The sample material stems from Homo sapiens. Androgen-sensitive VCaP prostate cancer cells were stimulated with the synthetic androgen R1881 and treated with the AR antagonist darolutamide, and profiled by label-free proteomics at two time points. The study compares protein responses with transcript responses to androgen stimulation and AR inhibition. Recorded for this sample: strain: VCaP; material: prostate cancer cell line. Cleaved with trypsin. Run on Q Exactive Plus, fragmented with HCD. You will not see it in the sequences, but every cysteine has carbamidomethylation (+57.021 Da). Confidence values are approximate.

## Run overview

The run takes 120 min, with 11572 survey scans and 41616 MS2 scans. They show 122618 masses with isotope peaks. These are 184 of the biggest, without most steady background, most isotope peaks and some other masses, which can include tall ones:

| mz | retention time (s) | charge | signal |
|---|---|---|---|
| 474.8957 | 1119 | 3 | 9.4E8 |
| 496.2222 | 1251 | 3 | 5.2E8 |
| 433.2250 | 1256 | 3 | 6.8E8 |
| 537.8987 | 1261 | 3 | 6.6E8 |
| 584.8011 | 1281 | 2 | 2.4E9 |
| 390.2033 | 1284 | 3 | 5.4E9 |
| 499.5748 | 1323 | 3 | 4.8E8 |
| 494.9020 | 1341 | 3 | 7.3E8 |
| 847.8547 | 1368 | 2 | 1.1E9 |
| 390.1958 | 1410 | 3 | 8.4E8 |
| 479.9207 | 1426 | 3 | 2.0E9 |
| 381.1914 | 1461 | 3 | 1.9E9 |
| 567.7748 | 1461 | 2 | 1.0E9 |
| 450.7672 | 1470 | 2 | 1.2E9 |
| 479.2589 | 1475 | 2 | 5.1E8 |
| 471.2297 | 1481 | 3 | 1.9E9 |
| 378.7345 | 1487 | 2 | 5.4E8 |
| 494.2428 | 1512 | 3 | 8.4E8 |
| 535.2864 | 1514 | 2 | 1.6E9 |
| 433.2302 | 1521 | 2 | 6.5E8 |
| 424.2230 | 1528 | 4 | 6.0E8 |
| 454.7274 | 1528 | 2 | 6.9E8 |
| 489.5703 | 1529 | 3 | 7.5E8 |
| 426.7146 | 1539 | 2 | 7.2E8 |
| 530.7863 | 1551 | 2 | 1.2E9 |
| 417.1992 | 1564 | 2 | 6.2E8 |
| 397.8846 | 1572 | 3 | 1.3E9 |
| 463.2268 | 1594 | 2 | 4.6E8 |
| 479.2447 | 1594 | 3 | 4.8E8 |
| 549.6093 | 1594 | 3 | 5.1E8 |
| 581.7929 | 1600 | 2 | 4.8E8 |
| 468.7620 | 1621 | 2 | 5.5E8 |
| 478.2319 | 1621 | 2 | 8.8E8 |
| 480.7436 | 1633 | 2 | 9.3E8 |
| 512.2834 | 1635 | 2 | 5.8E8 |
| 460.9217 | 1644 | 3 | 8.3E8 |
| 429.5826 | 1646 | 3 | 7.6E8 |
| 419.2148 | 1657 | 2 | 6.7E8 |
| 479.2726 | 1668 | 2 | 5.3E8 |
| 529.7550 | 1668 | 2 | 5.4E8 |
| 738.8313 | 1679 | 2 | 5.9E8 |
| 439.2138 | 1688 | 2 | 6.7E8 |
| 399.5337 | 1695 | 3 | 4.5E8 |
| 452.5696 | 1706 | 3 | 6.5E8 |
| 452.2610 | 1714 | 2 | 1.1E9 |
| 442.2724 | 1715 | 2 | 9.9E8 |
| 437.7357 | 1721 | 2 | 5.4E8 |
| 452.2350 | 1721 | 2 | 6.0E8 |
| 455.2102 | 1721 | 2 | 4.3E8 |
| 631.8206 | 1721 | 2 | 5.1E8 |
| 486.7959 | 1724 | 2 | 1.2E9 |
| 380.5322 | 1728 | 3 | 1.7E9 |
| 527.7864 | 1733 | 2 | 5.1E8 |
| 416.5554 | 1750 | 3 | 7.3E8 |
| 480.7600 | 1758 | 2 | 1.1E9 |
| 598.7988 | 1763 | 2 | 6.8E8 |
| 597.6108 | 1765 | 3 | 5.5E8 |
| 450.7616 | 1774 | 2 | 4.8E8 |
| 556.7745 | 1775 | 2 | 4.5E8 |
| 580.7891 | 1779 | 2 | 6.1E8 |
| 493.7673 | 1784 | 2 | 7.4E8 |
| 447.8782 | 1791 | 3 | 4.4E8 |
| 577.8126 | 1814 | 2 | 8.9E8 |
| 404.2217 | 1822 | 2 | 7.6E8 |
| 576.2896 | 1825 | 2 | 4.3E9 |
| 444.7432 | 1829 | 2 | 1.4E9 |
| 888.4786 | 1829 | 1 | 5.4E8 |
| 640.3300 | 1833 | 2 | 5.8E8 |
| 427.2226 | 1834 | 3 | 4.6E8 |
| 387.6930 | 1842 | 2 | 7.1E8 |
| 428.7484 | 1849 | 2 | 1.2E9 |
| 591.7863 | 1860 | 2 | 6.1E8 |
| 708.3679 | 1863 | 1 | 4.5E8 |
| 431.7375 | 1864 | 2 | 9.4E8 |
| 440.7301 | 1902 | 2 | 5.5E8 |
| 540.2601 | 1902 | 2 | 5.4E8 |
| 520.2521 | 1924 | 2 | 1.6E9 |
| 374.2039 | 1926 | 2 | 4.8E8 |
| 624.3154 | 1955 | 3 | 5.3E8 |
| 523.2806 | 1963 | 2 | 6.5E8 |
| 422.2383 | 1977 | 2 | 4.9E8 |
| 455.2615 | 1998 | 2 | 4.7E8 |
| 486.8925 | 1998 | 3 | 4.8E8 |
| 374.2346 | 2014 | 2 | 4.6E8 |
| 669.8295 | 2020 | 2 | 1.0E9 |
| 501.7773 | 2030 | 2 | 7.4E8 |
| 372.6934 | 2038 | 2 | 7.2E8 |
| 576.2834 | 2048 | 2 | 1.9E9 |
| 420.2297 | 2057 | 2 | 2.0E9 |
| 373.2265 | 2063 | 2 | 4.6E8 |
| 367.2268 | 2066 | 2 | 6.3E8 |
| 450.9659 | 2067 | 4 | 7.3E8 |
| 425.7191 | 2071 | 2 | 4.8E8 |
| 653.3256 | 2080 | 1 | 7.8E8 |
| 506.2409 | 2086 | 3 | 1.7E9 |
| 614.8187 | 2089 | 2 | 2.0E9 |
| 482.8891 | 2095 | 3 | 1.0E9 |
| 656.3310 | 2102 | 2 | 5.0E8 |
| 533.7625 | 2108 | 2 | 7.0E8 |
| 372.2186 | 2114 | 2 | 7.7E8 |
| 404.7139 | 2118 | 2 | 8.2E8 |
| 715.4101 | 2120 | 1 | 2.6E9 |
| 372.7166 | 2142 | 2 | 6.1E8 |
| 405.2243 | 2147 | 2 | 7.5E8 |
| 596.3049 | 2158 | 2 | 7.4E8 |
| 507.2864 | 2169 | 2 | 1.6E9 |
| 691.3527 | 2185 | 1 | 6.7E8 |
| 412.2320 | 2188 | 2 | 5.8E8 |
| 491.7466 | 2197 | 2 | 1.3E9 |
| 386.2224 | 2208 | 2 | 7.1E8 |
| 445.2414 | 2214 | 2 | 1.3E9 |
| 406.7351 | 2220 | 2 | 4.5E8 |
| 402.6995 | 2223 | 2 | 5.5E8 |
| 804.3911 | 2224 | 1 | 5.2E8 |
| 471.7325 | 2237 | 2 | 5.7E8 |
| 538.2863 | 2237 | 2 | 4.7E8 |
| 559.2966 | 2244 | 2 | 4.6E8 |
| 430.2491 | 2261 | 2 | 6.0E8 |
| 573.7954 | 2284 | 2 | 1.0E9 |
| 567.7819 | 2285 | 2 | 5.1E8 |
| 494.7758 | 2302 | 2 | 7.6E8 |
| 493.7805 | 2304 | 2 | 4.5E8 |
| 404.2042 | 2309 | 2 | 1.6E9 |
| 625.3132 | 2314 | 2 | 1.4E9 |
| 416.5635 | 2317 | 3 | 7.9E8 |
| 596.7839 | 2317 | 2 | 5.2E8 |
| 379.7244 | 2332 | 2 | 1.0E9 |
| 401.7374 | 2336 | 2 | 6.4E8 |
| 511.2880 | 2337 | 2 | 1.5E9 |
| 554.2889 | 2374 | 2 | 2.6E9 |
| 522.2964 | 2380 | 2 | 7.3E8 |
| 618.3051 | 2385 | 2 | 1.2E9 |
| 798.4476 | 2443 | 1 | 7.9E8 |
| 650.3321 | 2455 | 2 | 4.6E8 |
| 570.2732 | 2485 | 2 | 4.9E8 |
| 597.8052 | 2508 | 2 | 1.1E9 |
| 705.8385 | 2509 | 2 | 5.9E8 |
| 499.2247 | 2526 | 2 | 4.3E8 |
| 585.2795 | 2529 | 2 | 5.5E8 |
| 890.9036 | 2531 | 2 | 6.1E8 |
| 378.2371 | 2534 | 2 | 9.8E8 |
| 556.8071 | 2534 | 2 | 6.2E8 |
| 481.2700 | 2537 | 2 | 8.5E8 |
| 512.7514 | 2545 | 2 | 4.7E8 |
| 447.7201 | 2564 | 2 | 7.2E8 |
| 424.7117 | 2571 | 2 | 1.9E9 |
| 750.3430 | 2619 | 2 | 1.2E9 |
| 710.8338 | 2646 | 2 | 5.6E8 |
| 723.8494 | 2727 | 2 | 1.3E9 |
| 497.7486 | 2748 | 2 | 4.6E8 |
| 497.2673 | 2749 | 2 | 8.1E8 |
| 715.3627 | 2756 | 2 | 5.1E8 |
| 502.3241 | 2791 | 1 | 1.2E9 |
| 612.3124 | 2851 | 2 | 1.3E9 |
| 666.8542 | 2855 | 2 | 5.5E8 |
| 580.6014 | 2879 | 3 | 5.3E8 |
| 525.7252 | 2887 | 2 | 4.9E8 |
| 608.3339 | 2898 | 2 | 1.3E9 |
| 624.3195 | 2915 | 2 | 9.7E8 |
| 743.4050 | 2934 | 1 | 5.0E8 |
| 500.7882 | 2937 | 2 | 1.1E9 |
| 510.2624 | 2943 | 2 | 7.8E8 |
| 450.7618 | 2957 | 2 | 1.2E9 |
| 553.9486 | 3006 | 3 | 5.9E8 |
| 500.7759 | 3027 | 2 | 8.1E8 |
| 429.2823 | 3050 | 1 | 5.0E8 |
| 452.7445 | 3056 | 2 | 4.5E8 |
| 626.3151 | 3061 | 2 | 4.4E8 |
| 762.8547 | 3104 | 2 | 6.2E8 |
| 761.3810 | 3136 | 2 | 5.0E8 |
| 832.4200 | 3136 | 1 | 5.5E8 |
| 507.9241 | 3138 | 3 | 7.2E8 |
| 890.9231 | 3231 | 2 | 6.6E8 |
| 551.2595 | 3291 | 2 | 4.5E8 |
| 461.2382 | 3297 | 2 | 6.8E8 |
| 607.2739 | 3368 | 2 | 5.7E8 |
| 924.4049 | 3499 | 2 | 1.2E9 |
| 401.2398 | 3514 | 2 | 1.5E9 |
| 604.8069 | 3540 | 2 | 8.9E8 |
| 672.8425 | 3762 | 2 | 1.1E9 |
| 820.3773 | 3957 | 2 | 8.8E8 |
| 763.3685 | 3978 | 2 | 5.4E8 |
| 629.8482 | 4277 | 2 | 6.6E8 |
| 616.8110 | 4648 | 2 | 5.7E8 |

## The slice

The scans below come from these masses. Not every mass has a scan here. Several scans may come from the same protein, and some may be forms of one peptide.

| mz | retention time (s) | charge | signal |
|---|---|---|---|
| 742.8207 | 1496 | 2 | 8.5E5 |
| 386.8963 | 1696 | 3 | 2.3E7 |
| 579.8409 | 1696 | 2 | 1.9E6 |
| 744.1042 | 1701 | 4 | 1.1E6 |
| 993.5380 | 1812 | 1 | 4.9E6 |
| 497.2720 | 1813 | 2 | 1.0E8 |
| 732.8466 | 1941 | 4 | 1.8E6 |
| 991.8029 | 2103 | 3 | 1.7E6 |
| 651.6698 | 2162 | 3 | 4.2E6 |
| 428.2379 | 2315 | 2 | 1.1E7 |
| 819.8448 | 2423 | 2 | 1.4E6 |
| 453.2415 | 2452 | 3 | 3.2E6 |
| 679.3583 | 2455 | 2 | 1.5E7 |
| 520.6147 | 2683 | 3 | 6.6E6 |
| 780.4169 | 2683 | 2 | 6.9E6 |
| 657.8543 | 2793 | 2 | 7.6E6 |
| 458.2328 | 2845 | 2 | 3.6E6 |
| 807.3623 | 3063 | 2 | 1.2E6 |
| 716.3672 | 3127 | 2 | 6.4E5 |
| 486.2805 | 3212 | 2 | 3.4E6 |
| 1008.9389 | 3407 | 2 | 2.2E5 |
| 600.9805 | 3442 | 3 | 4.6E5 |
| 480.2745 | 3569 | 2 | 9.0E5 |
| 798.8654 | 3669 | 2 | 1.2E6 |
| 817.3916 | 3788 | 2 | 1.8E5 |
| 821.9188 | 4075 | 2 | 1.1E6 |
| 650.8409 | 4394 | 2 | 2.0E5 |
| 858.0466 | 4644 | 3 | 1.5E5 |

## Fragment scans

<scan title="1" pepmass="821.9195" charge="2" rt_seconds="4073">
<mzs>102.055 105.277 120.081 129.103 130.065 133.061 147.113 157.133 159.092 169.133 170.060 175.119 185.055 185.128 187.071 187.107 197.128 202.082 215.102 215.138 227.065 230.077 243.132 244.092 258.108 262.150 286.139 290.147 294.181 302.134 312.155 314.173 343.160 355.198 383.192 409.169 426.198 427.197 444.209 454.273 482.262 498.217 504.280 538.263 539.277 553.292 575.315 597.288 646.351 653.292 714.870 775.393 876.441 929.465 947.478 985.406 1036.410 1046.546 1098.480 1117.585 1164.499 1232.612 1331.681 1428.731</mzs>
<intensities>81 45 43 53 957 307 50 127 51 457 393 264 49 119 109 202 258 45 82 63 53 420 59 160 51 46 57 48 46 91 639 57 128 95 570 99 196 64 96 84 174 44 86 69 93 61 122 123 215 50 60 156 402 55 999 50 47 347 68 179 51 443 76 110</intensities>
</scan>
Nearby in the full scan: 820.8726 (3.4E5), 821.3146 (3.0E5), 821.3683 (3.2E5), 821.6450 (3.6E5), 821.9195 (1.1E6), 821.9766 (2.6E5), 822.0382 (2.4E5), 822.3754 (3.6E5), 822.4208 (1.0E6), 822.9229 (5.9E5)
Call: DVPVDAVATEAATIDR, probability 0.99
Fragment assignments:
m/z 947.48: y9
m/z 312.16: b3
m/z 383.19: internal PVDA
m/z 169.13: internal VP-28
m/z 1232.61: y12
m/z 876.44: y8
m/z 1046.55: y10
m/z 175.12: y1
m/z 197.13: internal VP
m/z 646.35: y6
m/z 187.11: a2
m/z 1117.59: y11
m/z 482.26: internal PVDAV
m/z 775.39: y7
m/z 597.29: b6
m/z 575.32: y5
m/z 1428.73: y14
m/z 187.07: internal DA
m/z 302.13: internal ATE
m/z 504.28: y4
m/z 215.10: b2
m/z 102.06: imm(E)
m/z 1331.68: y13
m/z 215.14: internal TI
m/z 714.87: y14^2+
m/z 286.14: internal VDA
m/z 929.47: y9-18
m/z 290.15: y2

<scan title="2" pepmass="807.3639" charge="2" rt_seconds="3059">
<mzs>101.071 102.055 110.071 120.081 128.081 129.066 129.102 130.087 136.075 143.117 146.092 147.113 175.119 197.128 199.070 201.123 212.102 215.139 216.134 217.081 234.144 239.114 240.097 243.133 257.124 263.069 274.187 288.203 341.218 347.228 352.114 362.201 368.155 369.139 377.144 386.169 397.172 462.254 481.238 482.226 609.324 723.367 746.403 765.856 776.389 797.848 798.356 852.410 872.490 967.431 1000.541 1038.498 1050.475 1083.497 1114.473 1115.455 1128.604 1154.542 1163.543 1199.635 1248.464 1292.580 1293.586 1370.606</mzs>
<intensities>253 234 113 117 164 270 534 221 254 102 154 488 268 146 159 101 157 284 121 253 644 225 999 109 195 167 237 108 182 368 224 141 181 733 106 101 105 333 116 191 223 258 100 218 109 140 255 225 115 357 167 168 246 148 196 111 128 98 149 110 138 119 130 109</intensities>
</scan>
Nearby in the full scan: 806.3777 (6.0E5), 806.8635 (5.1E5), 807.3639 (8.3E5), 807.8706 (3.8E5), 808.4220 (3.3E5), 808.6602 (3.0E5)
Call: QQELM(+15.99)DENFDLSK via the M+1 peak, probability 0.99
Fragment assignments:
m/z 240.10: b2-17
m/z 369.14: b3-17
m/z 234.14: y2
m/z 129.10: y1-18
m/z 147.11: y1
m/z 347.23: y3
m/z 967.43: y8
m/z 462.25: y4
m/z 215.14: internal EL-28
m/z 723.37: y6
m/z 798.36: precursor-17^2+
m/z 101.07: a1
m/z 1050.48: y9-64
m/z 102.06: imm(E)
m/z 852.41: y7
m/z 239.11: b2-18
m/z 609.32: y5
m/z 130.09: y1-17
m/z 1114.47: y9
m/z 257.12: b2
m/z 482.23: b4-17
m/z 368.16: b3-18
m/z 263.07: internal M(+15.99)D
m/z 216.13: y2-18
m/z 120.08: imm(F)
m/z 481.24: b4-18
m/z 243.13: internal EL
m/z 377.14: internal NFD
m/z 201.12: internal LS
m/z 386.17: b3

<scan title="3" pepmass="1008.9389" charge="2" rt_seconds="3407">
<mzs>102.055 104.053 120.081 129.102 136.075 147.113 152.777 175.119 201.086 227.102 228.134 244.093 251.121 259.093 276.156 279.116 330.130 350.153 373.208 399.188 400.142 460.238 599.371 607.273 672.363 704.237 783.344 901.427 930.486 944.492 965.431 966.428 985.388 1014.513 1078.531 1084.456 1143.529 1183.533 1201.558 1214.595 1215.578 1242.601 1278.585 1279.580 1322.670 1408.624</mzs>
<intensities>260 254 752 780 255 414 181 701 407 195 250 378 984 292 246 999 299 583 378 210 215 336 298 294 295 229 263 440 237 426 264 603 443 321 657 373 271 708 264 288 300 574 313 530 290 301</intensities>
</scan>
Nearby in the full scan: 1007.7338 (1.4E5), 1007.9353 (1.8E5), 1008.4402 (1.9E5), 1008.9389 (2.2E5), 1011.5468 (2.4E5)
Call: MFAEEEAELTQEM(+15.99)SPEK via the M+2 peak, probability 0.99
Fragment assignments:
m/z 279.12: b2
m/z 251.12: a2
m/z 129.10: y1-18
m/z 120.08: imm(F)
m/z 966.43: y8 isotope
m/z 350.15: b3
m/z 1279.58: y11 isotope
m/z 901.43: y8-64
m/z 147.11: y1
m/z 373.21: y3
m/z 460.24: y4
m/z 1014.51: y9-64
m/z 1278.59: y11
m/z 330.13: internal AEE
m/z 607.27: y5
m/z 1214.60: y11-64
m/z 965.43: y8
m/z 102.06: imm(E)
m/z 104.05: imm(M)
m/z 276.16: y2

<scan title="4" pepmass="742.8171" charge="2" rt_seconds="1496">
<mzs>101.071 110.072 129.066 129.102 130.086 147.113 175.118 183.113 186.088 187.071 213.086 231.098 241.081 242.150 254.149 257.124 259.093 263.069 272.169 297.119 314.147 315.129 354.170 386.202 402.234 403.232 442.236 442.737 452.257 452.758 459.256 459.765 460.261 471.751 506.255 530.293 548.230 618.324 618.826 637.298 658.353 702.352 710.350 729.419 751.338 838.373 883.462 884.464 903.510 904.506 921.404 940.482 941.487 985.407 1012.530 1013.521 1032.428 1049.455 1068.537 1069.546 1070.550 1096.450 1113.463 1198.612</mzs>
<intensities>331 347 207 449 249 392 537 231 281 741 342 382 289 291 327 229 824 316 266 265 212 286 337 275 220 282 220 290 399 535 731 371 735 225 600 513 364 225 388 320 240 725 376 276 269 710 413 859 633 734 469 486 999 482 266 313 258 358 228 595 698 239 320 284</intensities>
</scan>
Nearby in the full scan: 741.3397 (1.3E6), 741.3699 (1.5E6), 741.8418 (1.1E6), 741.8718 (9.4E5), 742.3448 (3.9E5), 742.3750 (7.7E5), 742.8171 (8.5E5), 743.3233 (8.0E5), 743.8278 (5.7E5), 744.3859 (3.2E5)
Call: EEIQM(+15.99)SNMGSNTK, probability 0.90
Fragment assignments:
m/z 259.09: b2
m/z 838.37: y8
m/z 506.26: y5
m/z 985.41: y9
m/z 921.40: y9-64
m/z 129.10: y1-18
m/z 147.11: y1
m/z 231.10: a2
m/z 548.23: y10-18^2+
m/z 354.17: b3-18
m/z 101.07: imm(Q)
m/z 637.30: y6
m/z 1113.46: y10
m/z 241.08: b2-18
m/z 751.34: y7
m/z 130.09: y1-17
m/z 1096.45: y10-17
Likely also present: GEVGAGAGPGAQAGPSAK, 2+, precursor 741.37. Ions: b2 187.07, y4 402.23, y5 459.26, y6 530.29, y7 658.35, y10 883.46, y11 940.48, y13 1068.54

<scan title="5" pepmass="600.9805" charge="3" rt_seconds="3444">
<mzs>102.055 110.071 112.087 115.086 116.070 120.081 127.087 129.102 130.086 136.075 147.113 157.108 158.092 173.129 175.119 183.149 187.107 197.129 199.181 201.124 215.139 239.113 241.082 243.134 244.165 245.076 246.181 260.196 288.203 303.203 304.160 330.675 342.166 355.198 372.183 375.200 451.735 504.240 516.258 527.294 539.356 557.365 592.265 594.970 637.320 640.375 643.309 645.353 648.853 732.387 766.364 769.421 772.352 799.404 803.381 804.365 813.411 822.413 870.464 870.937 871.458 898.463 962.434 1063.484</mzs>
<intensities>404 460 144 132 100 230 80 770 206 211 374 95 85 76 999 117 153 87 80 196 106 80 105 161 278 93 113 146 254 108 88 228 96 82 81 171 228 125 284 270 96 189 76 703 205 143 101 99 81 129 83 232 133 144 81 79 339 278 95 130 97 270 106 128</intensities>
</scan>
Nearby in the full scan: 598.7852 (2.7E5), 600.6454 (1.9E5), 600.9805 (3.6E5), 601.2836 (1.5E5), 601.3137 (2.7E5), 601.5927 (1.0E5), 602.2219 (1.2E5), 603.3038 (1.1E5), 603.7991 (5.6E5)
Call: RLQEIEELEREAER via the M+1 peak, probability 0.99
Fragment assignments:
m/z 175.12: y1
m/z 594.97: precursor-17^3+
m/z 102.06: imm(E)
m/z 813.41: b13^2+
m/z 516.26: y8^2+
m/z 822.41: y13^2+
m/z 898.46: b7
m/z 527.29: b4
m/z 769.42: b6
m/z 451.74: y7^2+
m/z 330.68: y5^2+
m/z 637.32: y10^2+
m/z 375.20: y3
m/z 243.13: internal EI
m/z 112.09: imm(R-17)
m/z 640.38: b5
m/z 772.35: y6-17
m/z 504.24: y4
m/z 215.14: internal EI-28
m/z 643.31: y5-17
m/z 870.46: a7
m/z 157.11: y1-18
m/z 304.16: y2
m/z 158.09: y1-17
m/z 648.85: b10^2+
m/z 127.09: b2-17^2+

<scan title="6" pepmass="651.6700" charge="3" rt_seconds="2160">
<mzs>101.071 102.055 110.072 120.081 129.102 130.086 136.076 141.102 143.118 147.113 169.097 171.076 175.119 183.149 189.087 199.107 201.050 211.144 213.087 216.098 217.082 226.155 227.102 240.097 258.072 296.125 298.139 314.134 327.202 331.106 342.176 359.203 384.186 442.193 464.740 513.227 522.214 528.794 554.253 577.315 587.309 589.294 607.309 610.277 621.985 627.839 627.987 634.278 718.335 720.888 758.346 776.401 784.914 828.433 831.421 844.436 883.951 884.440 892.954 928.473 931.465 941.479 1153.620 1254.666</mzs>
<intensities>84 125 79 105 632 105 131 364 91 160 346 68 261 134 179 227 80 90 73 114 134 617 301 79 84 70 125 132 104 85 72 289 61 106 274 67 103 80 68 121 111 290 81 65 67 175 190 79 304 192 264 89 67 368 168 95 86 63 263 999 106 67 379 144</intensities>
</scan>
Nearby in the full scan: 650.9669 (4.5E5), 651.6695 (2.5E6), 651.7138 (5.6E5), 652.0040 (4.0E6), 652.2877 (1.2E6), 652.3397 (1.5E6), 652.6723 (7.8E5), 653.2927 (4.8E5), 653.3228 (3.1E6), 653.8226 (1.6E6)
Call: APESQSVTPKPLETEPSR, probability 0.99
Fragment assignments:
m/z 928.47: y8
m/z 226.16: internal PK
m/z 1153.62: y10
m/z 828.43: y15^2+
m/z 141.10: a2
m/z 169.10: b2
m/z 718.34: y6
m/z 227.10: internal PE
m/z 589.29: y5
m/z 359.20: y3
m/z 464.74: y8^2+
m/z 892.95: y16^2+
m/z 175.12: y1
m/z 199.11: internal TP
m/z 720.89: y13^2+
m/z 627.99: y17^3+
m/z 189.09: internal ES-28
m/z 627.84: y11^2+
m/z 831.42: y7
m/z 1254.67: y11
m/z 217.08: internal ES
m/z 183.15: internal PL-28
m/z 314.13: internal PES
m/z 298.14: b3
m/z 102.06: imm(E)
m/z 577.32: y10^2+
m/z 216.10: internal SQ
m/z 442.19: internal PESQ
m/z 327.20: internal TPK
m/z 211.14: internal PL
m/z 776.40: y14-17^2+
m/z 883.95: y16-18^2+
m/z 101.07: imm(Q)
m/z 342.18: y3-17
m/z 296.13: internal PES-18
m/z 784.91: y14^2+
m/z 513.23: b5
m/z 941.48: y17^2+
m/z 884.44: y16-17^2+

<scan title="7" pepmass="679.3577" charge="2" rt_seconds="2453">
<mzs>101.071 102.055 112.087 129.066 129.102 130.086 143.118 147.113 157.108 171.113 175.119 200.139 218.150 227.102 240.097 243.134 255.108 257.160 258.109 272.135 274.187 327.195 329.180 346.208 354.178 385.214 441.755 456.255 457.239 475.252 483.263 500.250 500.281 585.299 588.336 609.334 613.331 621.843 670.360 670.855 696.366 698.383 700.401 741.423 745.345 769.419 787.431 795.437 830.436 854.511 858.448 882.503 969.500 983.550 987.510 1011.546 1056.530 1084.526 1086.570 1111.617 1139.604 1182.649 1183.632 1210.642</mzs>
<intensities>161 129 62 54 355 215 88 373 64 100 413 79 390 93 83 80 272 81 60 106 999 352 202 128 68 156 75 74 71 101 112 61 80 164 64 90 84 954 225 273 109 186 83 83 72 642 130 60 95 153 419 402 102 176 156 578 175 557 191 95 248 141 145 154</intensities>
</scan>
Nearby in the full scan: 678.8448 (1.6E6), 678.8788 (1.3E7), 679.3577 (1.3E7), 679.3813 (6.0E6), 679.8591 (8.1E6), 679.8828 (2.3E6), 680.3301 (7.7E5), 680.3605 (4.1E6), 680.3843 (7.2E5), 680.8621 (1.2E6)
Call: DRVEASSLPEVR, probability 0.99
Fragment assignments:
m/z 274.19: y2
m/z 621.84: y11^2+
m/z 769.42: y7-18
m/z 1084.53: b10
m/z 175.12: y1
m/z 255.11: b2-17
m/z 1086.57: y10
m/z 1056.53: a10
m/z 987.51: y9
m/z 787.43: y7
m/z 102.06: imm(E)
m/z 272.14: b2
m/z 969.50: y9-18
m/z 227.10: internal PE
m/z 613.33: y11-17^2+
m/z 700.40: y6
m/z 257.16: y2-17
m/z 500.28: y4
m/z 745.35: b7
m/z 354.18: b3-17
m/z 157.11: y1-18
m/z 112.09: imm(R-17)
m/z 500.25: b4
Likely also present: RVAEELALEQAK, 2+, precursor 678.88. Ions: y1 147.11, y2 218.15, y3 346.21, b4 456.26, y4 475.25, b5 585.30, y5 588.34, b6 698.38, b8 882.50, b9 1011.55, b10 1139.60, b11 1210.64

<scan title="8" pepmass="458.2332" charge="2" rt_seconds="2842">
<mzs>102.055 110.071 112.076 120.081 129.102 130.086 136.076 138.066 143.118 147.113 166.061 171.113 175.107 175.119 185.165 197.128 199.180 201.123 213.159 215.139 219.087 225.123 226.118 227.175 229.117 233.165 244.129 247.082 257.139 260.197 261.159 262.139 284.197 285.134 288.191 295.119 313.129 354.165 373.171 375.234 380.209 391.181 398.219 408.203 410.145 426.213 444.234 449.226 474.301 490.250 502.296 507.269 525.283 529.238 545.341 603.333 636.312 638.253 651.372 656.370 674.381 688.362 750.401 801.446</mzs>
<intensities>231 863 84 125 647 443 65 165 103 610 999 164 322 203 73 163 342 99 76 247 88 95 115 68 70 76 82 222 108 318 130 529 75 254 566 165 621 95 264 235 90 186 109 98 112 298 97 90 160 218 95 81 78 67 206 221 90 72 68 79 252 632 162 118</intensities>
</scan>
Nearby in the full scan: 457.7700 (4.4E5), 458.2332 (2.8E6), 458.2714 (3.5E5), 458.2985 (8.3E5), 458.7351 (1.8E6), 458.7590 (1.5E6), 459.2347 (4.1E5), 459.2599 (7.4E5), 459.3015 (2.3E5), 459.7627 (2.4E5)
Call: (+27.99)-HFLVEDK, probability 0.90
Fragment assignments:
m/z 166.06: b1
m/z 110.07: imm(H)
m/z 129.10: y1-18
m/z 313.13: b2
m/z 147.11: y1
m/z 262.14: y2
m/z 130.09: y1-17
m/z 426.21: b3
m/z 373.17: y3-18
m/z 285.13: a2
m/z 102.06: imm(E)
m/z 603.33: y5
m/z 490.25: y4
m/z 391.18: y3
m/z 138.07: a1
m/z 295.12: b2-18
m/z 750.40: y6
m/z 261.16: internal FL
m/z 120.08: imm(F)
m/z 398.22: a3
m/z 201.12: internal VE-28
m/z 408.20: b3-18
m/z 449.23: precursor-18^2+
m/z 636.31: b5-18
m/z 244.13: y2-18
m/z 507.27: b4-18
m/z 525.28: b4
m/z 233.17: internal FL-28
m/z 213.16: internal LV
m/z 185.17: internal LV-28
m/z 229.12: internal VE

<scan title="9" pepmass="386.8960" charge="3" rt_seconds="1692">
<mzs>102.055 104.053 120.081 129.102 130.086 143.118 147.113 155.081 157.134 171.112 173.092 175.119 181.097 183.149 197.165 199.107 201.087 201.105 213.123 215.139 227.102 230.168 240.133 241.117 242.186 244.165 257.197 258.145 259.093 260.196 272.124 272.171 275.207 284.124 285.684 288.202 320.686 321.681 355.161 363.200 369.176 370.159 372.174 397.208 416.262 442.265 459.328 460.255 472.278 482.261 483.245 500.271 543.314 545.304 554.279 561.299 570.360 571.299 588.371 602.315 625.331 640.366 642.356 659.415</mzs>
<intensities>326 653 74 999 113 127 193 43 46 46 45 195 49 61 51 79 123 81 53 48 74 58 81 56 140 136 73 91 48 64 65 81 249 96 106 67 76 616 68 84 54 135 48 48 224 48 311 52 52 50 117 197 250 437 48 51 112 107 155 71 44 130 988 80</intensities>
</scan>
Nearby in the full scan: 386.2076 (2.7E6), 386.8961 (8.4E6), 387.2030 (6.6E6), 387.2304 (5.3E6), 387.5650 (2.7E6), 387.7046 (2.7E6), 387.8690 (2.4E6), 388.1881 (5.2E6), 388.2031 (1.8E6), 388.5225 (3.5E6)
Call: KEELAEALKK, probability 0.99
Fragment assignments:
m/z 129.10: y1-18
m/z 102.06: imm(E)
m/z 459.33: y4
m/z 275.21: y2
m/z 500.27: b4
m/z 147.11: y1
m/z 588.37: y5
m/z 370.16: b3-17
m/z 483.25: b4-17
m/z 130.09: y1-17
m/z 570.36: y5-18
m/z 285.68: y5-18^2+
m/z 258.15: b2
m/z 240.13: b2-18
m/z 257.20: y2-18
m/z 272.12: internal AEA
m/z 230.17: y4^2+
m/z 241.12: b2-17
m/z 369.18: b3-18
m/z 472.28: a4
m/z 482.26: b4-18
m/z 372.17: internal EEL
m/z 442.27: y8-18^2+
m/z 554.28: b5-17

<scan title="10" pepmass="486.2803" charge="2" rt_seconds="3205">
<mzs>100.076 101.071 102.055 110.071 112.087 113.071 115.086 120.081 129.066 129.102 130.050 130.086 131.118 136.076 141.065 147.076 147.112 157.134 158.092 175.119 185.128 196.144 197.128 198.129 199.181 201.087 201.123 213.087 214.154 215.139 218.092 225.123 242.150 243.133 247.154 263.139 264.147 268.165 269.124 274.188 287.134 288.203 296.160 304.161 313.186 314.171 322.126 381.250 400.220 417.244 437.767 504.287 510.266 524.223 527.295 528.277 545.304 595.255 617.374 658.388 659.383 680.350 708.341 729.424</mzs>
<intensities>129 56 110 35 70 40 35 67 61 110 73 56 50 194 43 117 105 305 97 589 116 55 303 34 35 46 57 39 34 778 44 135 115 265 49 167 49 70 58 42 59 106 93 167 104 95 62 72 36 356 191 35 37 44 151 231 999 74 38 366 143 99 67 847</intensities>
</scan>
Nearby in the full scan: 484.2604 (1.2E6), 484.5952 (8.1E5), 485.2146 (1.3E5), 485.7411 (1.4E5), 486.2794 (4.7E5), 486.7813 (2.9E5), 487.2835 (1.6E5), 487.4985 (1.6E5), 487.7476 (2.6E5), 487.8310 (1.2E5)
Call: ELAIQIER, probability 0.99
Fragment assignments:
m/z 545.30: y4
m/z 729.42: y6
m/z 215.14: a2
m/z 175.12: y1
m/z 658.39: y5
m/z 417.24: y3
m/z 157.13: internal LA-28
m/z 243.13: b2
m/z 528.28: y4-17
m/z 304.16: y2
m/z 527.30: y4-18
m/z 225.12: b2-18
m/z 185.13: internal LA
m/z 242.15: internal IQ
m/z 102.06: a1
m/z 313.19: internal AIQ
m/z 158.09: y1-17
m/z 314.17: b3
m/z 296.16: b3-18
m/z 112.09: imm(R-17)
m/z 287.13: y2-17
m/z 101.07: imm(Q)
m/z 264.15: y4-18^2+
m/z 400.22: y3-17
m/z 214.15: internal IQ-28

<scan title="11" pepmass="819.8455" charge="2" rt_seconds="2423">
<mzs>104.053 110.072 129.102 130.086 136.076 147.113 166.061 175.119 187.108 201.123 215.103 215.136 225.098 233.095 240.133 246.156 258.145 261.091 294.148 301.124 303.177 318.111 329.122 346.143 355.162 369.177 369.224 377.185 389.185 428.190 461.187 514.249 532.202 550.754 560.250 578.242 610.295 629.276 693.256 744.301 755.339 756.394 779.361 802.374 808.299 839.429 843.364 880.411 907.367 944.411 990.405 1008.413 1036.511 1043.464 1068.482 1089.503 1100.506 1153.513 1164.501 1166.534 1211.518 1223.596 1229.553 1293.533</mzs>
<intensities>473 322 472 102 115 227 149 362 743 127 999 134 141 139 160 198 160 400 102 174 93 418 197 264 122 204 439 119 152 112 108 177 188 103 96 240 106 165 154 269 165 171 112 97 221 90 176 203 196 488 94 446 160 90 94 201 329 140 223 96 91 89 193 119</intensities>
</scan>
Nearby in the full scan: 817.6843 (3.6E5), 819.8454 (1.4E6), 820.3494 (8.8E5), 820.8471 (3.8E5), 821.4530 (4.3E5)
Call: DVMEGVTVDDHM(+15.99)M(+15.99)K, probability 0.99
Fragment assignments:
m/z 215.10: b2
m/z 187.11: a2
m/z 944.41: y8-64
m/z 104.05: imm(M)
m/z 129.10: y1-18
m/z 1008.41: y8
m/z 318.11: internal MEG
m/z 1100.51: y10-64
m/z 110.07: imm(H)
m/z 744.30: y6-64
m/z 346.14: b3
m/z 578.24: y4
m/z 147.11: y1
m/z 1164.50: y10
m/z 808.30: y6
m/z 907.37: y7
m/z 1229.55: y11-64
m/z 532.20: b5
m/z 843.36: y7-64
m/z 258.15: internal GVT
m/z 240.13: internal GVT-18
m/z 1293.53: y11
m/z 377.19: y3-64
m/z 130.09: y1-17
m/z 294.15: y2
m/z 990.41: y8-18

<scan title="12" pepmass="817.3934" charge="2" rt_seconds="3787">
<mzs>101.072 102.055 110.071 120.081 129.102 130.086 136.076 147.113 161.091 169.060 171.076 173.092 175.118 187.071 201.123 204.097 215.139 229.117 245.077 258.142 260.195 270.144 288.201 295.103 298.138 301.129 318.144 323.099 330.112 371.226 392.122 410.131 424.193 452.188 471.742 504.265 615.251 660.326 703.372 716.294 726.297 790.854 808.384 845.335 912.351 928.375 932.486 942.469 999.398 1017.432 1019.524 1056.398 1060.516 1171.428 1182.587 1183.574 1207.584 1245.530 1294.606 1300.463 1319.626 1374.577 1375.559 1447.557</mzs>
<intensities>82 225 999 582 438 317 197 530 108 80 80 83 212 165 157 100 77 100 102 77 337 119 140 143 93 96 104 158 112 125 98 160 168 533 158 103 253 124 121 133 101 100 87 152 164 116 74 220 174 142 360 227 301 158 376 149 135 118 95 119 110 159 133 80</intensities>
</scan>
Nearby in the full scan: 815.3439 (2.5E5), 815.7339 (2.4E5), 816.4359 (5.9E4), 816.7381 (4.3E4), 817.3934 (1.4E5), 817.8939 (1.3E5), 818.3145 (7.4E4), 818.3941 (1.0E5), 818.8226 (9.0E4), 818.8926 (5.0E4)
Call: (+27.99)-SAQHYTETALDEIK, probability 0.80 or S(+27.99)AQHYTETALDEIK, probability 0.05
The site of the modification is ambiguous.
Fragment assignments for the first candidate:
m/z 110.07: imm(H)
m/z 452.19: b4
m/z 147.11: y1
m/z 129.10: y1-18
m/z 1182.59: y10
m/z 1019.52: y9
m/z 260.20: y2
m/z 130.09: y1-17
m/z 615.25: b5
m/z 102.06: imm(E)
m/z 136.08: imm(Y)
m/z 424.19: a4
m/z 187.07: b2
m/z 1374.58: b12
m/z 201.12: internal LD-28
m/z 845.34: b7
m/z 1017.43: b9
m/z 716.29: b6
m/z 371.23: y3-18
m/z 660.33: y11^2+
m/z 1245.53: b11
m/z 928.38: b8-18
m/z 504.27: y4
m/z 245.08: internal DE
m/z 229.12: internal LD
m/z 301.13: internal HY
m/z 808.38: precursor-18^2+
m/z 173.09: internal TA
m/z 101.07: imm(Q)
m/z 169.06: b2-18

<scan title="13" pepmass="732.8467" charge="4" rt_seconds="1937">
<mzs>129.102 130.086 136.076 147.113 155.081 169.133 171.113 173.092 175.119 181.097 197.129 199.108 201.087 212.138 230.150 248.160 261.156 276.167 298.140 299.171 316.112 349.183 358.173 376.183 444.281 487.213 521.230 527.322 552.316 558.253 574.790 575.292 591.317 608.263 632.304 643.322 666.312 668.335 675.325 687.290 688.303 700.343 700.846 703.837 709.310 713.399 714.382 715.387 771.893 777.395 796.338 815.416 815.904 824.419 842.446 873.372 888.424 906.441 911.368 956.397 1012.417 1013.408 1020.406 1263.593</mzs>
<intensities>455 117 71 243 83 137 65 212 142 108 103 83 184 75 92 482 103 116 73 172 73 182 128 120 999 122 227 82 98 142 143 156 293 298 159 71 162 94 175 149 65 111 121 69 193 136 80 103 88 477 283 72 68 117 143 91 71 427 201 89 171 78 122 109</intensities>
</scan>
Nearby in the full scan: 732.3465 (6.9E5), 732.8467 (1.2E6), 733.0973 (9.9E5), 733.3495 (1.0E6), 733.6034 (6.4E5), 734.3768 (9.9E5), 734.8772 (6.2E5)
Call: (-17.03)-QEKPAEKPAETPVATSPTATDSTSGDSSR, probability 0.90
Fragment assignments:
m/z 608.26: y6
m/z 796.34: y8
m/z 521.23: y5
m/z 911.37: y9
m/z 709.31: y7
m/z 349.18: y3
m/z 1012.42: y10
m/z 666.31: b6
m/z 175.12: y1
m/z 824.42: b16^2+
m/z 771.89: b15-18^2+
m/z 298.14: internal PAE
m/z 815.42: b16-18^2+
m/z 815.90: b16-17^2+

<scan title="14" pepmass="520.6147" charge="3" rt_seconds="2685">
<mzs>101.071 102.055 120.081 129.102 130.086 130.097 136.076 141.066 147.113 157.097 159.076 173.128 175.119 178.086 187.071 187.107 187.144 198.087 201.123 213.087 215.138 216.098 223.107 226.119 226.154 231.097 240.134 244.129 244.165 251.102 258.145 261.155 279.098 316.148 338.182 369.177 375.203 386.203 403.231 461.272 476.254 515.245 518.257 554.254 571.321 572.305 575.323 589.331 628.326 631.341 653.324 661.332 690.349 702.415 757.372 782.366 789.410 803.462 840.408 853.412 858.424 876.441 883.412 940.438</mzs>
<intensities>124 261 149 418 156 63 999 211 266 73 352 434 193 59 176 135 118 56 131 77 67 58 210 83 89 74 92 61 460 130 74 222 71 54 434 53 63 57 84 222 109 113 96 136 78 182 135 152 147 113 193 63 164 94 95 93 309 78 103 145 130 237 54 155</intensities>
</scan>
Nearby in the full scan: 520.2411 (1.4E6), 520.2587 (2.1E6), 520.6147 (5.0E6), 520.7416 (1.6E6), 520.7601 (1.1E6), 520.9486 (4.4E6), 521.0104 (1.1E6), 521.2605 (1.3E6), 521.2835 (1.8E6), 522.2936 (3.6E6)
Call: KQEELETLQSINK, probability 0.99
Fragment assignments:
m/z 129.10: y1-18
m/z 147.11: y1
m/z 102.06: imm(E)
m/z 261.16: y2
m/z 461.27: y4
m/z 572.31: y5-17
m/z 130.09: y1-17
m/z 589.33: y5
m/z 120.08: b2-18^2+
m/z 628.33: b5
m/z 858.42: b7
m/z 101.07: imm(Q)
m/z 515.25: b4
m/z 840.41: b7-18
m/z 757.37: b6
m/z 702.42: y6
m/z 240.13: b2-17
m/z 571.32: y5-18
m/z 803.46: y7
m/z 244.13: y2-17
m/z 386.20: b3
m/z 369.18: b3-17

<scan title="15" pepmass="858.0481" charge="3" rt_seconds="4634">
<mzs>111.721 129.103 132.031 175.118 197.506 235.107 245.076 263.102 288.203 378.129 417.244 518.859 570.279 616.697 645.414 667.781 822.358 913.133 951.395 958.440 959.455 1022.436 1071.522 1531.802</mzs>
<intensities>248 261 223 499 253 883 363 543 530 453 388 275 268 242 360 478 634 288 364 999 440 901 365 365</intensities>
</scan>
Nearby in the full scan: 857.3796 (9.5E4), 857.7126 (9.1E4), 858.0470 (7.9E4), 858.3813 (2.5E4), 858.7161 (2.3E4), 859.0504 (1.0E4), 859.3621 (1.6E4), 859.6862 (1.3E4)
Call: DFDEKQQEANETLAEM(+15.99)EEELR via the M+2 peak, probability 0.90
Fragment assignments:
m/z 958.44: y8-64
m/z 1022.44: y8
m/z 235.11: a2
m/z 822.36: y6
m/z 263.10: b2
m/z 288.20: y2
m/z 175.12: y1
m/z 667.78: b11^2+
m/z 378.13: b3
m/z 417.24: y3
m/z 1071.52: y9-64
m/z 951.40: y7
m/z 245.08: internal DE

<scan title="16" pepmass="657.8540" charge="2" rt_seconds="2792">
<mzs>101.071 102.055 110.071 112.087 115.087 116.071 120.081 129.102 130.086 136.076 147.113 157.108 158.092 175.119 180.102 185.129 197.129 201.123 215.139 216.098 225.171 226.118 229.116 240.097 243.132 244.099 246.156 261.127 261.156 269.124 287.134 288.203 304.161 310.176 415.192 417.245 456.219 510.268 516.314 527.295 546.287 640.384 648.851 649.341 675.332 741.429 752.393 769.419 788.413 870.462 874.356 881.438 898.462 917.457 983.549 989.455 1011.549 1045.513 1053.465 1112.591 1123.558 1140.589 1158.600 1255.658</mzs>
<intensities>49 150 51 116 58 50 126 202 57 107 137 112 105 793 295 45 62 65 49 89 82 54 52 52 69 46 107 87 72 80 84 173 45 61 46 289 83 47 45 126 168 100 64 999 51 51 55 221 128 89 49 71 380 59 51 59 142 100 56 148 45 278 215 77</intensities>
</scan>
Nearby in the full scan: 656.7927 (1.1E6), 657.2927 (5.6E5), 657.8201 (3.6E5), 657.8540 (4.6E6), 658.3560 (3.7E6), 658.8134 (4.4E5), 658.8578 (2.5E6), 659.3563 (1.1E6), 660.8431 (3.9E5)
Call: RLQEIEELER, probability 0.99
Fragment assignments:
m/z 649.34: precursor-17^2+
m/z 175.12: y1
m/z 898.46: b7
m/z 417.25: y3
m/z 1140.59: b9
m/z 769.42: b6
m/z 1158.60: y9
m/z 546.29: y4
m/z 102.06: imm(E)
m/z 1112.59: a9
m/z 1011.55: b8
m/z 788.41: y6
m/z 527.30: b4
m/z 112.09: imm(R-17)
m/z 157.11: y1-18
m/z 158.09: y1-17
m/z 1045.51: y8
m/z 870.46: a7
m/z 287.13: y2-17
m/z 881.44: b7-17
m/z 243.13: internal EI
m/z 648.85: precursor-18^2+
m/z 917.46: y7
m/z 752.39: b6-17
m/z 983.55: a8
m/z 675.33: y5
m/z 741.43: a6
m/z 215.14: internal EI-28
m/z 101.07: imm(Q)
m/z 510.27: b4-17
m/z 1123.56: b9-17
m/z 304.16: y2

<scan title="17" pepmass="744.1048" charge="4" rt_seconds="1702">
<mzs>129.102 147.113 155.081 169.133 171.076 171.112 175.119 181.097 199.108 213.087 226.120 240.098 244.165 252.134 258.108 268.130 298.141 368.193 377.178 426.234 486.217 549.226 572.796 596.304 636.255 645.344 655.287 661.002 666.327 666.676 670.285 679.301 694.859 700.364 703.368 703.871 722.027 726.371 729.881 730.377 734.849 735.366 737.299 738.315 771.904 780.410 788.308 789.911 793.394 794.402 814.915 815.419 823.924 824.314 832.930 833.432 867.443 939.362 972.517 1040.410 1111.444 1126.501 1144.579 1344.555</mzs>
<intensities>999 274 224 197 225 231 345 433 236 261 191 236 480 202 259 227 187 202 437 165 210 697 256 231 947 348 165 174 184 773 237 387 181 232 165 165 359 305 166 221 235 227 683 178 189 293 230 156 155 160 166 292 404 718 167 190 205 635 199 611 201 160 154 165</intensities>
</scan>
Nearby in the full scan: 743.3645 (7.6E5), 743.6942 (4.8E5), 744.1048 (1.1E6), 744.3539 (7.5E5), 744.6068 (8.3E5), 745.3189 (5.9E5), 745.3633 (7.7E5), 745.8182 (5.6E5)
Call: QEKPAEKPAETPVATSPTATDSTSGDS(+27.99)SR, probability 0.20 or QEKPAEKPAETPVATSPTATDSTSGDSS(+27.99)R, probability 0.20
The site of the modification is ambiguous.
Fragment assignments for the first candidate:
m/z 636.26: y6
m/z 549.23: y5
m/z 737.30: y7
m/z 939.36: y9
m/z 1040.41: y10
m/z 377.18: y3
m/z 181.10: internal TP-18
m/z 823.92: b16-18^2+
m/z 175.12: y1
m/z 780.41: b15-18^2+
m/z 258.11: b2
m/z 199.11: internal TP
m/z 240.10: b2-18
m/z 596.30: b11-18^2+
m/z 171.11: internal VA
m/z 730.38: b14-17^2+
m/z 486.22: internal PTATD
m/z 368.19: b3-18
m/z 1111.44: y11
m/z 833.43: b16^2+ isotope
m/z 298.14: internal PAE
m/z 694.86: b13-17^2+
m/z 832.93: b16^2+
m/z 729.88: b14-18^2+
m/z 703.87: b13^2+ isotope
m/z 426.23: internal EKPA
m/z 703.37: b13^2+
m/z 655.29: y13^2+
m/z 794.40: b7-17

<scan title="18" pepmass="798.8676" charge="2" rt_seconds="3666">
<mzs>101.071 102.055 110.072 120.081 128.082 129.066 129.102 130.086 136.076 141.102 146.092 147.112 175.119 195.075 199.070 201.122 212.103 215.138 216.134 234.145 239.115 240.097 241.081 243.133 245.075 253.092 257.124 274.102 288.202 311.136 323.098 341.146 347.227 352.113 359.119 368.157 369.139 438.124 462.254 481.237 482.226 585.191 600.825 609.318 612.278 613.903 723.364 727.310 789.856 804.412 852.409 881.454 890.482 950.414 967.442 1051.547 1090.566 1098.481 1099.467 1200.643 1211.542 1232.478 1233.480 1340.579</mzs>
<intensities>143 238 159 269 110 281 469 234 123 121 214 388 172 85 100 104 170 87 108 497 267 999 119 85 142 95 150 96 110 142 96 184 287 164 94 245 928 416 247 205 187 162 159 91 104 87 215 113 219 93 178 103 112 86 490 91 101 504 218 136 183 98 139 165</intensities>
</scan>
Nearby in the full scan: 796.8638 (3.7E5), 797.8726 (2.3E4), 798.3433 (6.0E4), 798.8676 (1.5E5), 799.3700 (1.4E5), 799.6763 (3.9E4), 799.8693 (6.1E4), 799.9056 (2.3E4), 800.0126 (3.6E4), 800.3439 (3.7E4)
Call: QQELMDENFDLSK, probability 0.99
Fragment assignments:
m/z 240.10: b2-17
m/z 369.14: b3-17
m/z 1098.48: y9
m/z 234.15: y2
m/z 967.44: y8
m/z 129.10: y1-18
m/z 147.11: y1
m/z 347.23: y3
m/z 120.08: imm(F)
m/z 239.12: b2-18
m/z 462.25: y4
m/z 368.16: b3-18
m/z 102.06: imm(E)
m/z 130.09: y1-17
m/z 789.86: precursor-18^2+
m/z 723.36: y6
m/z 481.24: b4-18
m/z 482.23: b4-17
m/z 1211.54: y10
m/z 852.41: y7
m/z 257.12: b2
m/z 101.07: a1
m/z 245.08: internal DE
m/z 1233.48: b10-17
m/z 727.31: b6-18
m/z 216.13: y2-18
m/z 612.28: b5-18
m/z 201.12: internal LS
m/z 1232.48: b10-18
m/z 359.12: internal DEN
m/z 609.32: y5
m/z 215.14: internal EL-28
m/z 950.41: y8-17
m/z 243.13: internal EL

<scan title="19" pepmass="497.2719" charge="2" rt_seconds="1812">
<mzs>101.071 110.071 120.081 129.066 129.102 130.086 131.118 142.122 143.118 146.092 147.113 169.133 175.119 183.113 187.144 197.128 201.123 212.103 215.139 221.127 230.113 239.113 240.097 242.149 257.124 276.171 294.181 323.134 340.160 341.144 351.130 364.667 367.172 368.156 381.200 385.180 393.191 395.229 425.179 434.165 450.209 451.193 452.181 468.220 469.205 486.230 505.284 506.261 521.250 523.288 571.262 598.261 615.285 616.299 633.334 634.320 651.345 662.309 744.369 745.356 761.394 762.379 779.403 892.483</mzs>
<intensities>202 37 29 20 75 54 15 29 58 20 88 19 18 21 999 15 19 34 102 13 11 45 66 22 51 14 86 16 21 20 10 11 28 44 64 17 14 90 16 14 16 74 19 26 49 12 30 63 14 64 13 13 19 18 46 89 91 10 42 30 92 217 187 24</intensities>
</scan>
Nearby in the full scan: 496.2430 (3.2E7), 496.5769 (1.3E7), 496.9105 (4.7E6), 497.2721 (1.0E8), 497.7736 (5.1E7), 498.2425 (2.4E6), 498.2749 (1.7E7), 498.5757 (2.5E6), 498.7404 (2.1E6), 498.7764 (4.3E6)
Call: TLQQQTFK, probability 0.99
Fragment assignments:
m/z 187.14: a2
m/z 762.38: y6-17
m/z 101.07: imm(Q)
m/z 779.40: y6
m/z 215.14: b2
m/z 761.39: y6-18
m/z 651.35: y5
m/z 395.23: y3
m/z 634.32: y5-17
m/z 147.11: y1
m/z 294.18: y2
m/z 129.10: y1-18
m/z 523.29: y4
m/z 381.20: y6-18^2+
m/z 506.26: y4-17
m/z 130.09: y1-17
m/z 257.12: internal QQ
m/z 633.33: y5-18
m/z 212.10: internal QT-18
m/z 120.08: imm(F)
m/z 892.48: y7
m/z 242.15: internal LQ
m/z 385.18: internal QQQ
m/z 197.13: b2-18
m/z 276.17: y2-18
m/z 486.23: internal QQQT
m/z 230.11: internal QT

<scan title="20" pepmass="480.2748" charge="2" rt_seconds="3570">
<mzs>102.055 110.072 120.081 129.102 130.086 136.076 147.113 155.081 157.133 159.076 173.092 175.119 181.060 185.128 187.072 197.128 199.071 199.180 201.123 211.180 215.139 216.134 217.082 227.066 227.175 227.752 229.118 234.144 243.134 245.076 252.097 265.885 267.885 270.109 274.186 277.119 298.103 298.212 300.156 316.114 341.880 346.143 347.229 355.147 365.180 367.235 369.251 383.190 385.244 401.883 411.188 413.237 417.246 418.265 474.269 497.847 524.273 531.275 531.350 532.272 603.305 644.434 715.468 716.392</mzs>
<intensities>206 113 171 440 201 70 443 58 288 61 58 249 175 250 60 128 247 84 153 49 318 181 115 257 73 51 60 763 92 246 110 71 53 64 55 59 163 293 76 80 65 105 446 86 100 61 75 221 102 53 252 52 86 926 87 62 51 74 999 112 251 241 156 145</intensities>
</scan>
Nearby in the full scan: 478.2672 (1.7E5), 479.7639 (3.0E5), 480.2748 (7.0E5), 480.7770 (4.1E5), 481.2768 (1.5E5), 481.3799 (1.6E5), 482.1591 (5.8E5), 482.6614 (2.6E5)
Call: EDALLALSK, probability 0.99
Fragment assignments:
m/z 531.35: y5
m/z 418.27: y4
m/z 234.14: y2
m/z 347.23: y3
m/z 147.11: y1
m/z 129.10: y1-18
m/z 298.21: internal ALL
m/z 157.13: internal AL-28
m/z 227.07: b2-18
m/z 411.19: b4-18
m/z 185.13: internal AL
m/z 245.08: b2
m/z 644.43: y6
m/z 102.06: a1
m/z 130.09: y1-17
m/z 216.13: y2-18
m/z 298.10: b3-18
m/z 715.47: y7
m/z 201.12: y4-17^2+
m/z 217.08: a2
m/z 385.24: internal LALS
m/z 199.18: internal LL-28
m/z 316.11: b3
m/z 300.16: internal DAL
m/z 369.25: internal ALLA
m/z 227.18: internal LL
m/z 159.08: internal DA-28
m/z 187.07: internal DA
m/z 413.24: internal DALL
m/z 524.27: b5-18

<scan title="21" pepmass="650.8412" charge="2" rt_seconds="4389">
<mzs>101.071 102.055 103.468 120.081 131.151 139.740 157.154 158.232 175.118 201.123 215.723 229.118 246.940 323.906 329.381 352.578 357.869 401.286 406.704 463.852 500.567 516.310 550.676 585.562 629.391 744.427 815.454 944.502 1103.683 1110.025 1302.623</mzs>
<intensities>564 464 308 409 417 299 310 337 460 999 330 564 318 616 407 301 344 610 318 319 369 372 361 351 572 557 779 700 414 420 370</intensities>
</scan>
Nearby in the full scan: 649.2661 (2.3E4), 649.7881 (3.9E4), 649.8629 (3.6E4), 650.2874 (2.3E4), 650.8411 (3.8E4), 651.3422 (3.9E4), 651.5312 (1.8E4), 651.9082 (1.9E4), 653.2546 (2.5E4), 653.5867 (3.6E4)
Call: DLQEADLDLLR, probability 0.99
Fragment assignments:
m/z 201.12: a2
m/z 815.45: y7
m/z 944.50: y8
m/z 401.29: y3
m/z 629.39: y5
m/z 101.07: imm(Q)
m/z 229.12: b2
m/z 744.43: y6
m/z 102.06: imm(E)
m/z 175.12: y1
m/z 516.31: y4

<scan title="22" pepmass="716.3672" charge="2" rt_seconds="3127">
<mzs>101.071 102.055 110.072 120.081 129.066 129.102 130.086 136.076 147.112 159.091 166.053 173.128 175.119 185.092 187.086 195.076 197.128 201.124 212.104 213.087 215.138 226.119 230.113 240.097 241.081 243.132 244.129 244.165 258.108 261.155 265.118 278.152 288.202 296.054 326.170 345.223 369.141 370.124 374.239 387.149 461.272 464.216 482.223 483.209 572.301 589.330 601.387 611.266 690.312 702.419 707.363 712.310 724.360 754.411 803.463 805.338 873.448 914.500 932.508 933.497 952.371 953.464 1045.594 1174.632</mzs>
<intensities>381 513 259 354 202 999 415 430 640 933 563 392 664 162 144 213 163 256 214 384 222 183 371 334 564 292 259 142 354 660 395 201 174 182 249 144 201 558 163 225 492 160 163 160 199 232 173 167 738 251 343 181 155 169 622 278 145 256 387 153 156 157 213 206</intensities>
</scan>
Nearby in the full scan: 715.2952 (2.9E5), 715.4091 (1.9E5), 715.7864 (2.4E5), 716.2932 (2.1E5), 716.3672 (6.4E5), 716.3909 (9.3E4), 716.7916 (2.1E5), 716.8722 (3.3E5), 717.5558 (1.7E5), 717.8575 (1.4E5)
Against scan 14, the neutral mass is about 128.10 Da lighter. Recurring here: that scan's y1, y2, y4, y5, y6 and y7. Shifted by that mass: that scan's b3 to 258.11 (b2 here), b4 to 387.15 (b3 here).
Call: QEELETLQSINK, probability 0.99
Fragment assignments:
m/z 129.10: y1-18
m/z 261.16: y2
m/z 147.11: y1
m/z 803.46: y7
m/z 241.08: b2-17
m/z 370.12: b3-17
m/z 102.06: imm(E)
m/z 461.27: y4
m/z 130.09: y1-17
m/z 173.13: internal SI-28
m/z 932.51: y8
m/z 101.07: a1
m/z 230.11: a2
m/z 258.11: b2
m/z 707.36: precursor-18^2+
m/z 240.10: b2-18
m/z 243.13: internal EL
m/z 244.13: y2-17
m/z 201.12: internal SI
m/z 914.50: y8-18
m/z 702.42: y6
m/z 589.33: y5
m/z 387.15: b3
m/z 215.14: internal TL
m/z 1045.59: y9
m/z 1174.63: y10
m/z 369.14: b3-18
m/z 572.30: y5-17
m/z 712.31: b6-18
m/z 611.27: b5-18
m/z 374.24: y3
m/z 197.13: internal TL-18
m/z 482.22: b4-18
m/z 483.21: b4-17
m/z 953.46: b8-18

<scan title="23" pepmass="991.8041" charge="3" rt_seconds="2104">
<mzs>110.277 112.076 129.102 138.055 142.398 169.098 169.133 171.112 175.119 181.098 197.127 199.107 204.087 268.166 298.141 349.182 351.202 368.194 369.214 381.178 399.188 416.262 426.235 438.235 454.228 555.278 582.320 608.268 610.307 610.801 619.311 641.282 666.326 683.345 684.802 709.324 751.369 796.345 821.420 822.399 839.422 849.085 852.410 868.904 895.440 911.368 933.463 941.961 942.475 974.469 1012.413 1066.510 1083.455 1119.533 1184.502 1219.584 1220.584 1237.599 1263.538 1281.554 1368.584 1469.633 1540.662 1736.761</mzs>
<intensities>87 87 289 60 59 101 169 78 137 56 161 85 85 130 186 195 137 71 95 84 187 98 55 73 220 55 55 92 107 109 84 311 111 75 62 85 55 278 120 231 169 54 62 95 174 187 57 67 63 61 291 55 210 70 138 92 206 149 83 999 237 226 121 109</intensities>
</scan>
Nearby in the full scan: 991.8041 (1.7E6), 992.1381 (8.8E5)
Against scan 13, the neutral mass is about 45.03 Da heavier. Shared peaks include that scan's y1, y3, y6, y7, y8, y9 and y10.
Call: QEKPAEK(+27.99)PAETPVATSPTATDSTSGDSSR, probability 0.90
Fragment assignments:
m/z 1281.55: y13
m/z 641.28: y13^2+
m/z 1012.41: y10
m/z 796.35: y8
m/z 1368.58: y14
m/z 822.40: b7-17
m/z 1469.63: y15
m/z 454.23: internal PAEK(+27.99)
m/z 1083.46: y11
m/z 1220.58: b11-17
m/z 349.18: y3
m/z 911.37: y9
m/z 399.19: internal PAET
m/z 298.14: internal PAE
m/z 895.44: b17^2+
m/z 839.42: b7
m/z 169.13: internal PV-28
m/z 197.13: internal PV
m/z 1237.60: b11
m/z 1184.50: y12
m/z 175.12: y1
m/z 268.17: internal PVA
m/z 1540.66: y16
m/z 821.42: b7-18
m/z 610.80: b11-17^2+
m/z 1736.76: y18
m/z 610.31: b11-18^2+
m/z 169.10: internal PA
m/z 868.90: y18^2+
m/z 369.21: internal TPVA
m/z 1219.58: b11-18
m/z 608.27: y6
m/z 709.32: y7
m/z 199.11: internal TP
m/z 619.31: b11^2+
m/z 1263.54: y13-18
m/z 171.11: internal VA
m/z 683.35: b6
m/z 368.19: b3-18
m/z 1119.53: b10-17
m/z 684.80: y14^2+
m/z 181.10: internal TP-18
m/z 426.24: internal EKPA

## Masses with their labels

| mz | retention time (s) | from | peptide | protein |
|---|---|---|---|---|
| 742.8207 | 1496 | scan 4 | EEIQM(+15.99)SNMGSNTK | CTNND1 |
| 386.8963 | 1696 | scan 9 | KEELAEALKK | MCM4 |
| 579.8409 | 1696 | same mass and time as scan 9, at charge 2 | KEELAEALKK | MCM4 |
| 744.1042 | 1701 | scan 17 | QEKPAEKPAETPVATSPTATDSTSGDS(+27.99)SR (only a guess) | RAD23B, if the peptide is right |
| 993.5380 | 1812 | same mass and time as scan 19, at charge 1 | TLQQQTFK | RAD23B (or a close relative) |
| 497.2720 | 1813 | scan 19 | TLQQQTFK | RAD23B (or a close relative) |
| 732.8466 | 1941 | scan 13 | (-17.03)-QEKPAEKPAETPVATSPTATDSTSGDSSR | RAD23B |
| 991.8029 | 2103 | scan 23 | QEKPAEK(+27.99)PAETPVATSPTATDSTSGDSSR | RAD23B |
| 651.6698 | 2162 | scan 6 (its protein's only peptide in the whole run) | APESQSVTPKPLETEPSR | SLC41A3 (rests on one peptide) |
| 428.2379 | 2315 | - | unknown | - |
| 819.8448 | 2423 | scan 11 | DVMEGVTVDDHM(+15.99)M(+15.99)K | ZNF326 |
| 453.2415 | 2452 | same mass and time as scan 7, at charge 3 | DRVEASSLPEVR | LARP7 |
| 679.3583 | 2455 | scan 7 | DRVEASSLPEVR | LARP7 |
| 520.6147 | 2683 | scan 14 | KQEELETLQSINK | CALCOCO2 |
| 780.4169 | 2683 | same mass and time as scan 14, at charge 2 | KQEELETLQSINK | CALCOCO2 |
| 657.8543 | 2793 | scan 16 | RLQEIEELER | SRPK2 |
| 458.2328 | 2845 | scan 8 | (+27.99)-HFLVEDK | SEC24C |
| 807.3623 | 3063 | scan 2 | QQELM(+15.99)DENFDLSK via the M+1 peak | CALCOCO2 |
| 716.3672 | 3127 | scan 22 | QEELETLQSINK | CALCOCO2 |
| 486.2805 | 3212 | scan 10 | ELAIQIER | DDX59 |
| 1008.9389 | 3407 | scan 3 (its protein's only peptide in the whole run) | MFAEEEAELTQEM(+15.99)SPEK via the M+2 peak | SIL1 (rests on one peptide) |
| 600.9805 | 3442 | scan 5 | RLQEIEELEREAER via the M+1 peak | SRPK2 |
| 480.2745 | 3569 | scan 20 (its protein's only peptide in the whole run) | EDALLALSK | CEP104 (rests on one peptide) |
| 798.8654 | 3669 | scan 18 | QQELMDENFDLSK | CALCOCO2 |
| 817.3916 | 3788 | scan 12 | (+27.99)-SAQHYTETALDEIK (site uncertain) | SRPK2 |
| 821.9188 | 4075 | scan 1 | DVPVDAVATEAATIDR | DDX59 |
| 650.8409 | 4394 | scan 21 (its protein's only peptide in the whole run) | DLQEADLDLLR | HBEGF (rests on one peptide) |
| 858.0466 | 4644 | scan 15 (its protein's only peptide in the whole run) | DFDEKQQEANETLAEM(+15.99)EEELR via the M+2 peak | VTI1B (rests on one peptide) |

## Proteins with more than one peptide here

- Scans 1 and 10: 2 peptides of Probable ATP-dependent RNA helicase DDX59 (DDX59, Q5T1V6). These scans cover residues 39-54 and 282-289 of its 619 residues.
- Scans 2, 14, 18 and 22: 3 peptides of Calcium-binding and coiled-coil domain-containing protein 2 (CALCOCO2, Q13137). These scans cover residues 180-192 and 300-312 of its 446 residues.
- Scans 5, 12 and 16: 3 peptides of SRSF protein kinase 2 (SRPK2, P78362). These scans cover residues 114-127 and 286-299 of its 688 residues.
- Scans 13, 19 and 23: 2 peptides of UV excision repair protein RAD23 homolog B (RAD23B, P54727). These scans cover residues 7-14 and 145-173 of its 409 residues. 1 of the peptides could also come from a close relative. Scan 17 may belong here too.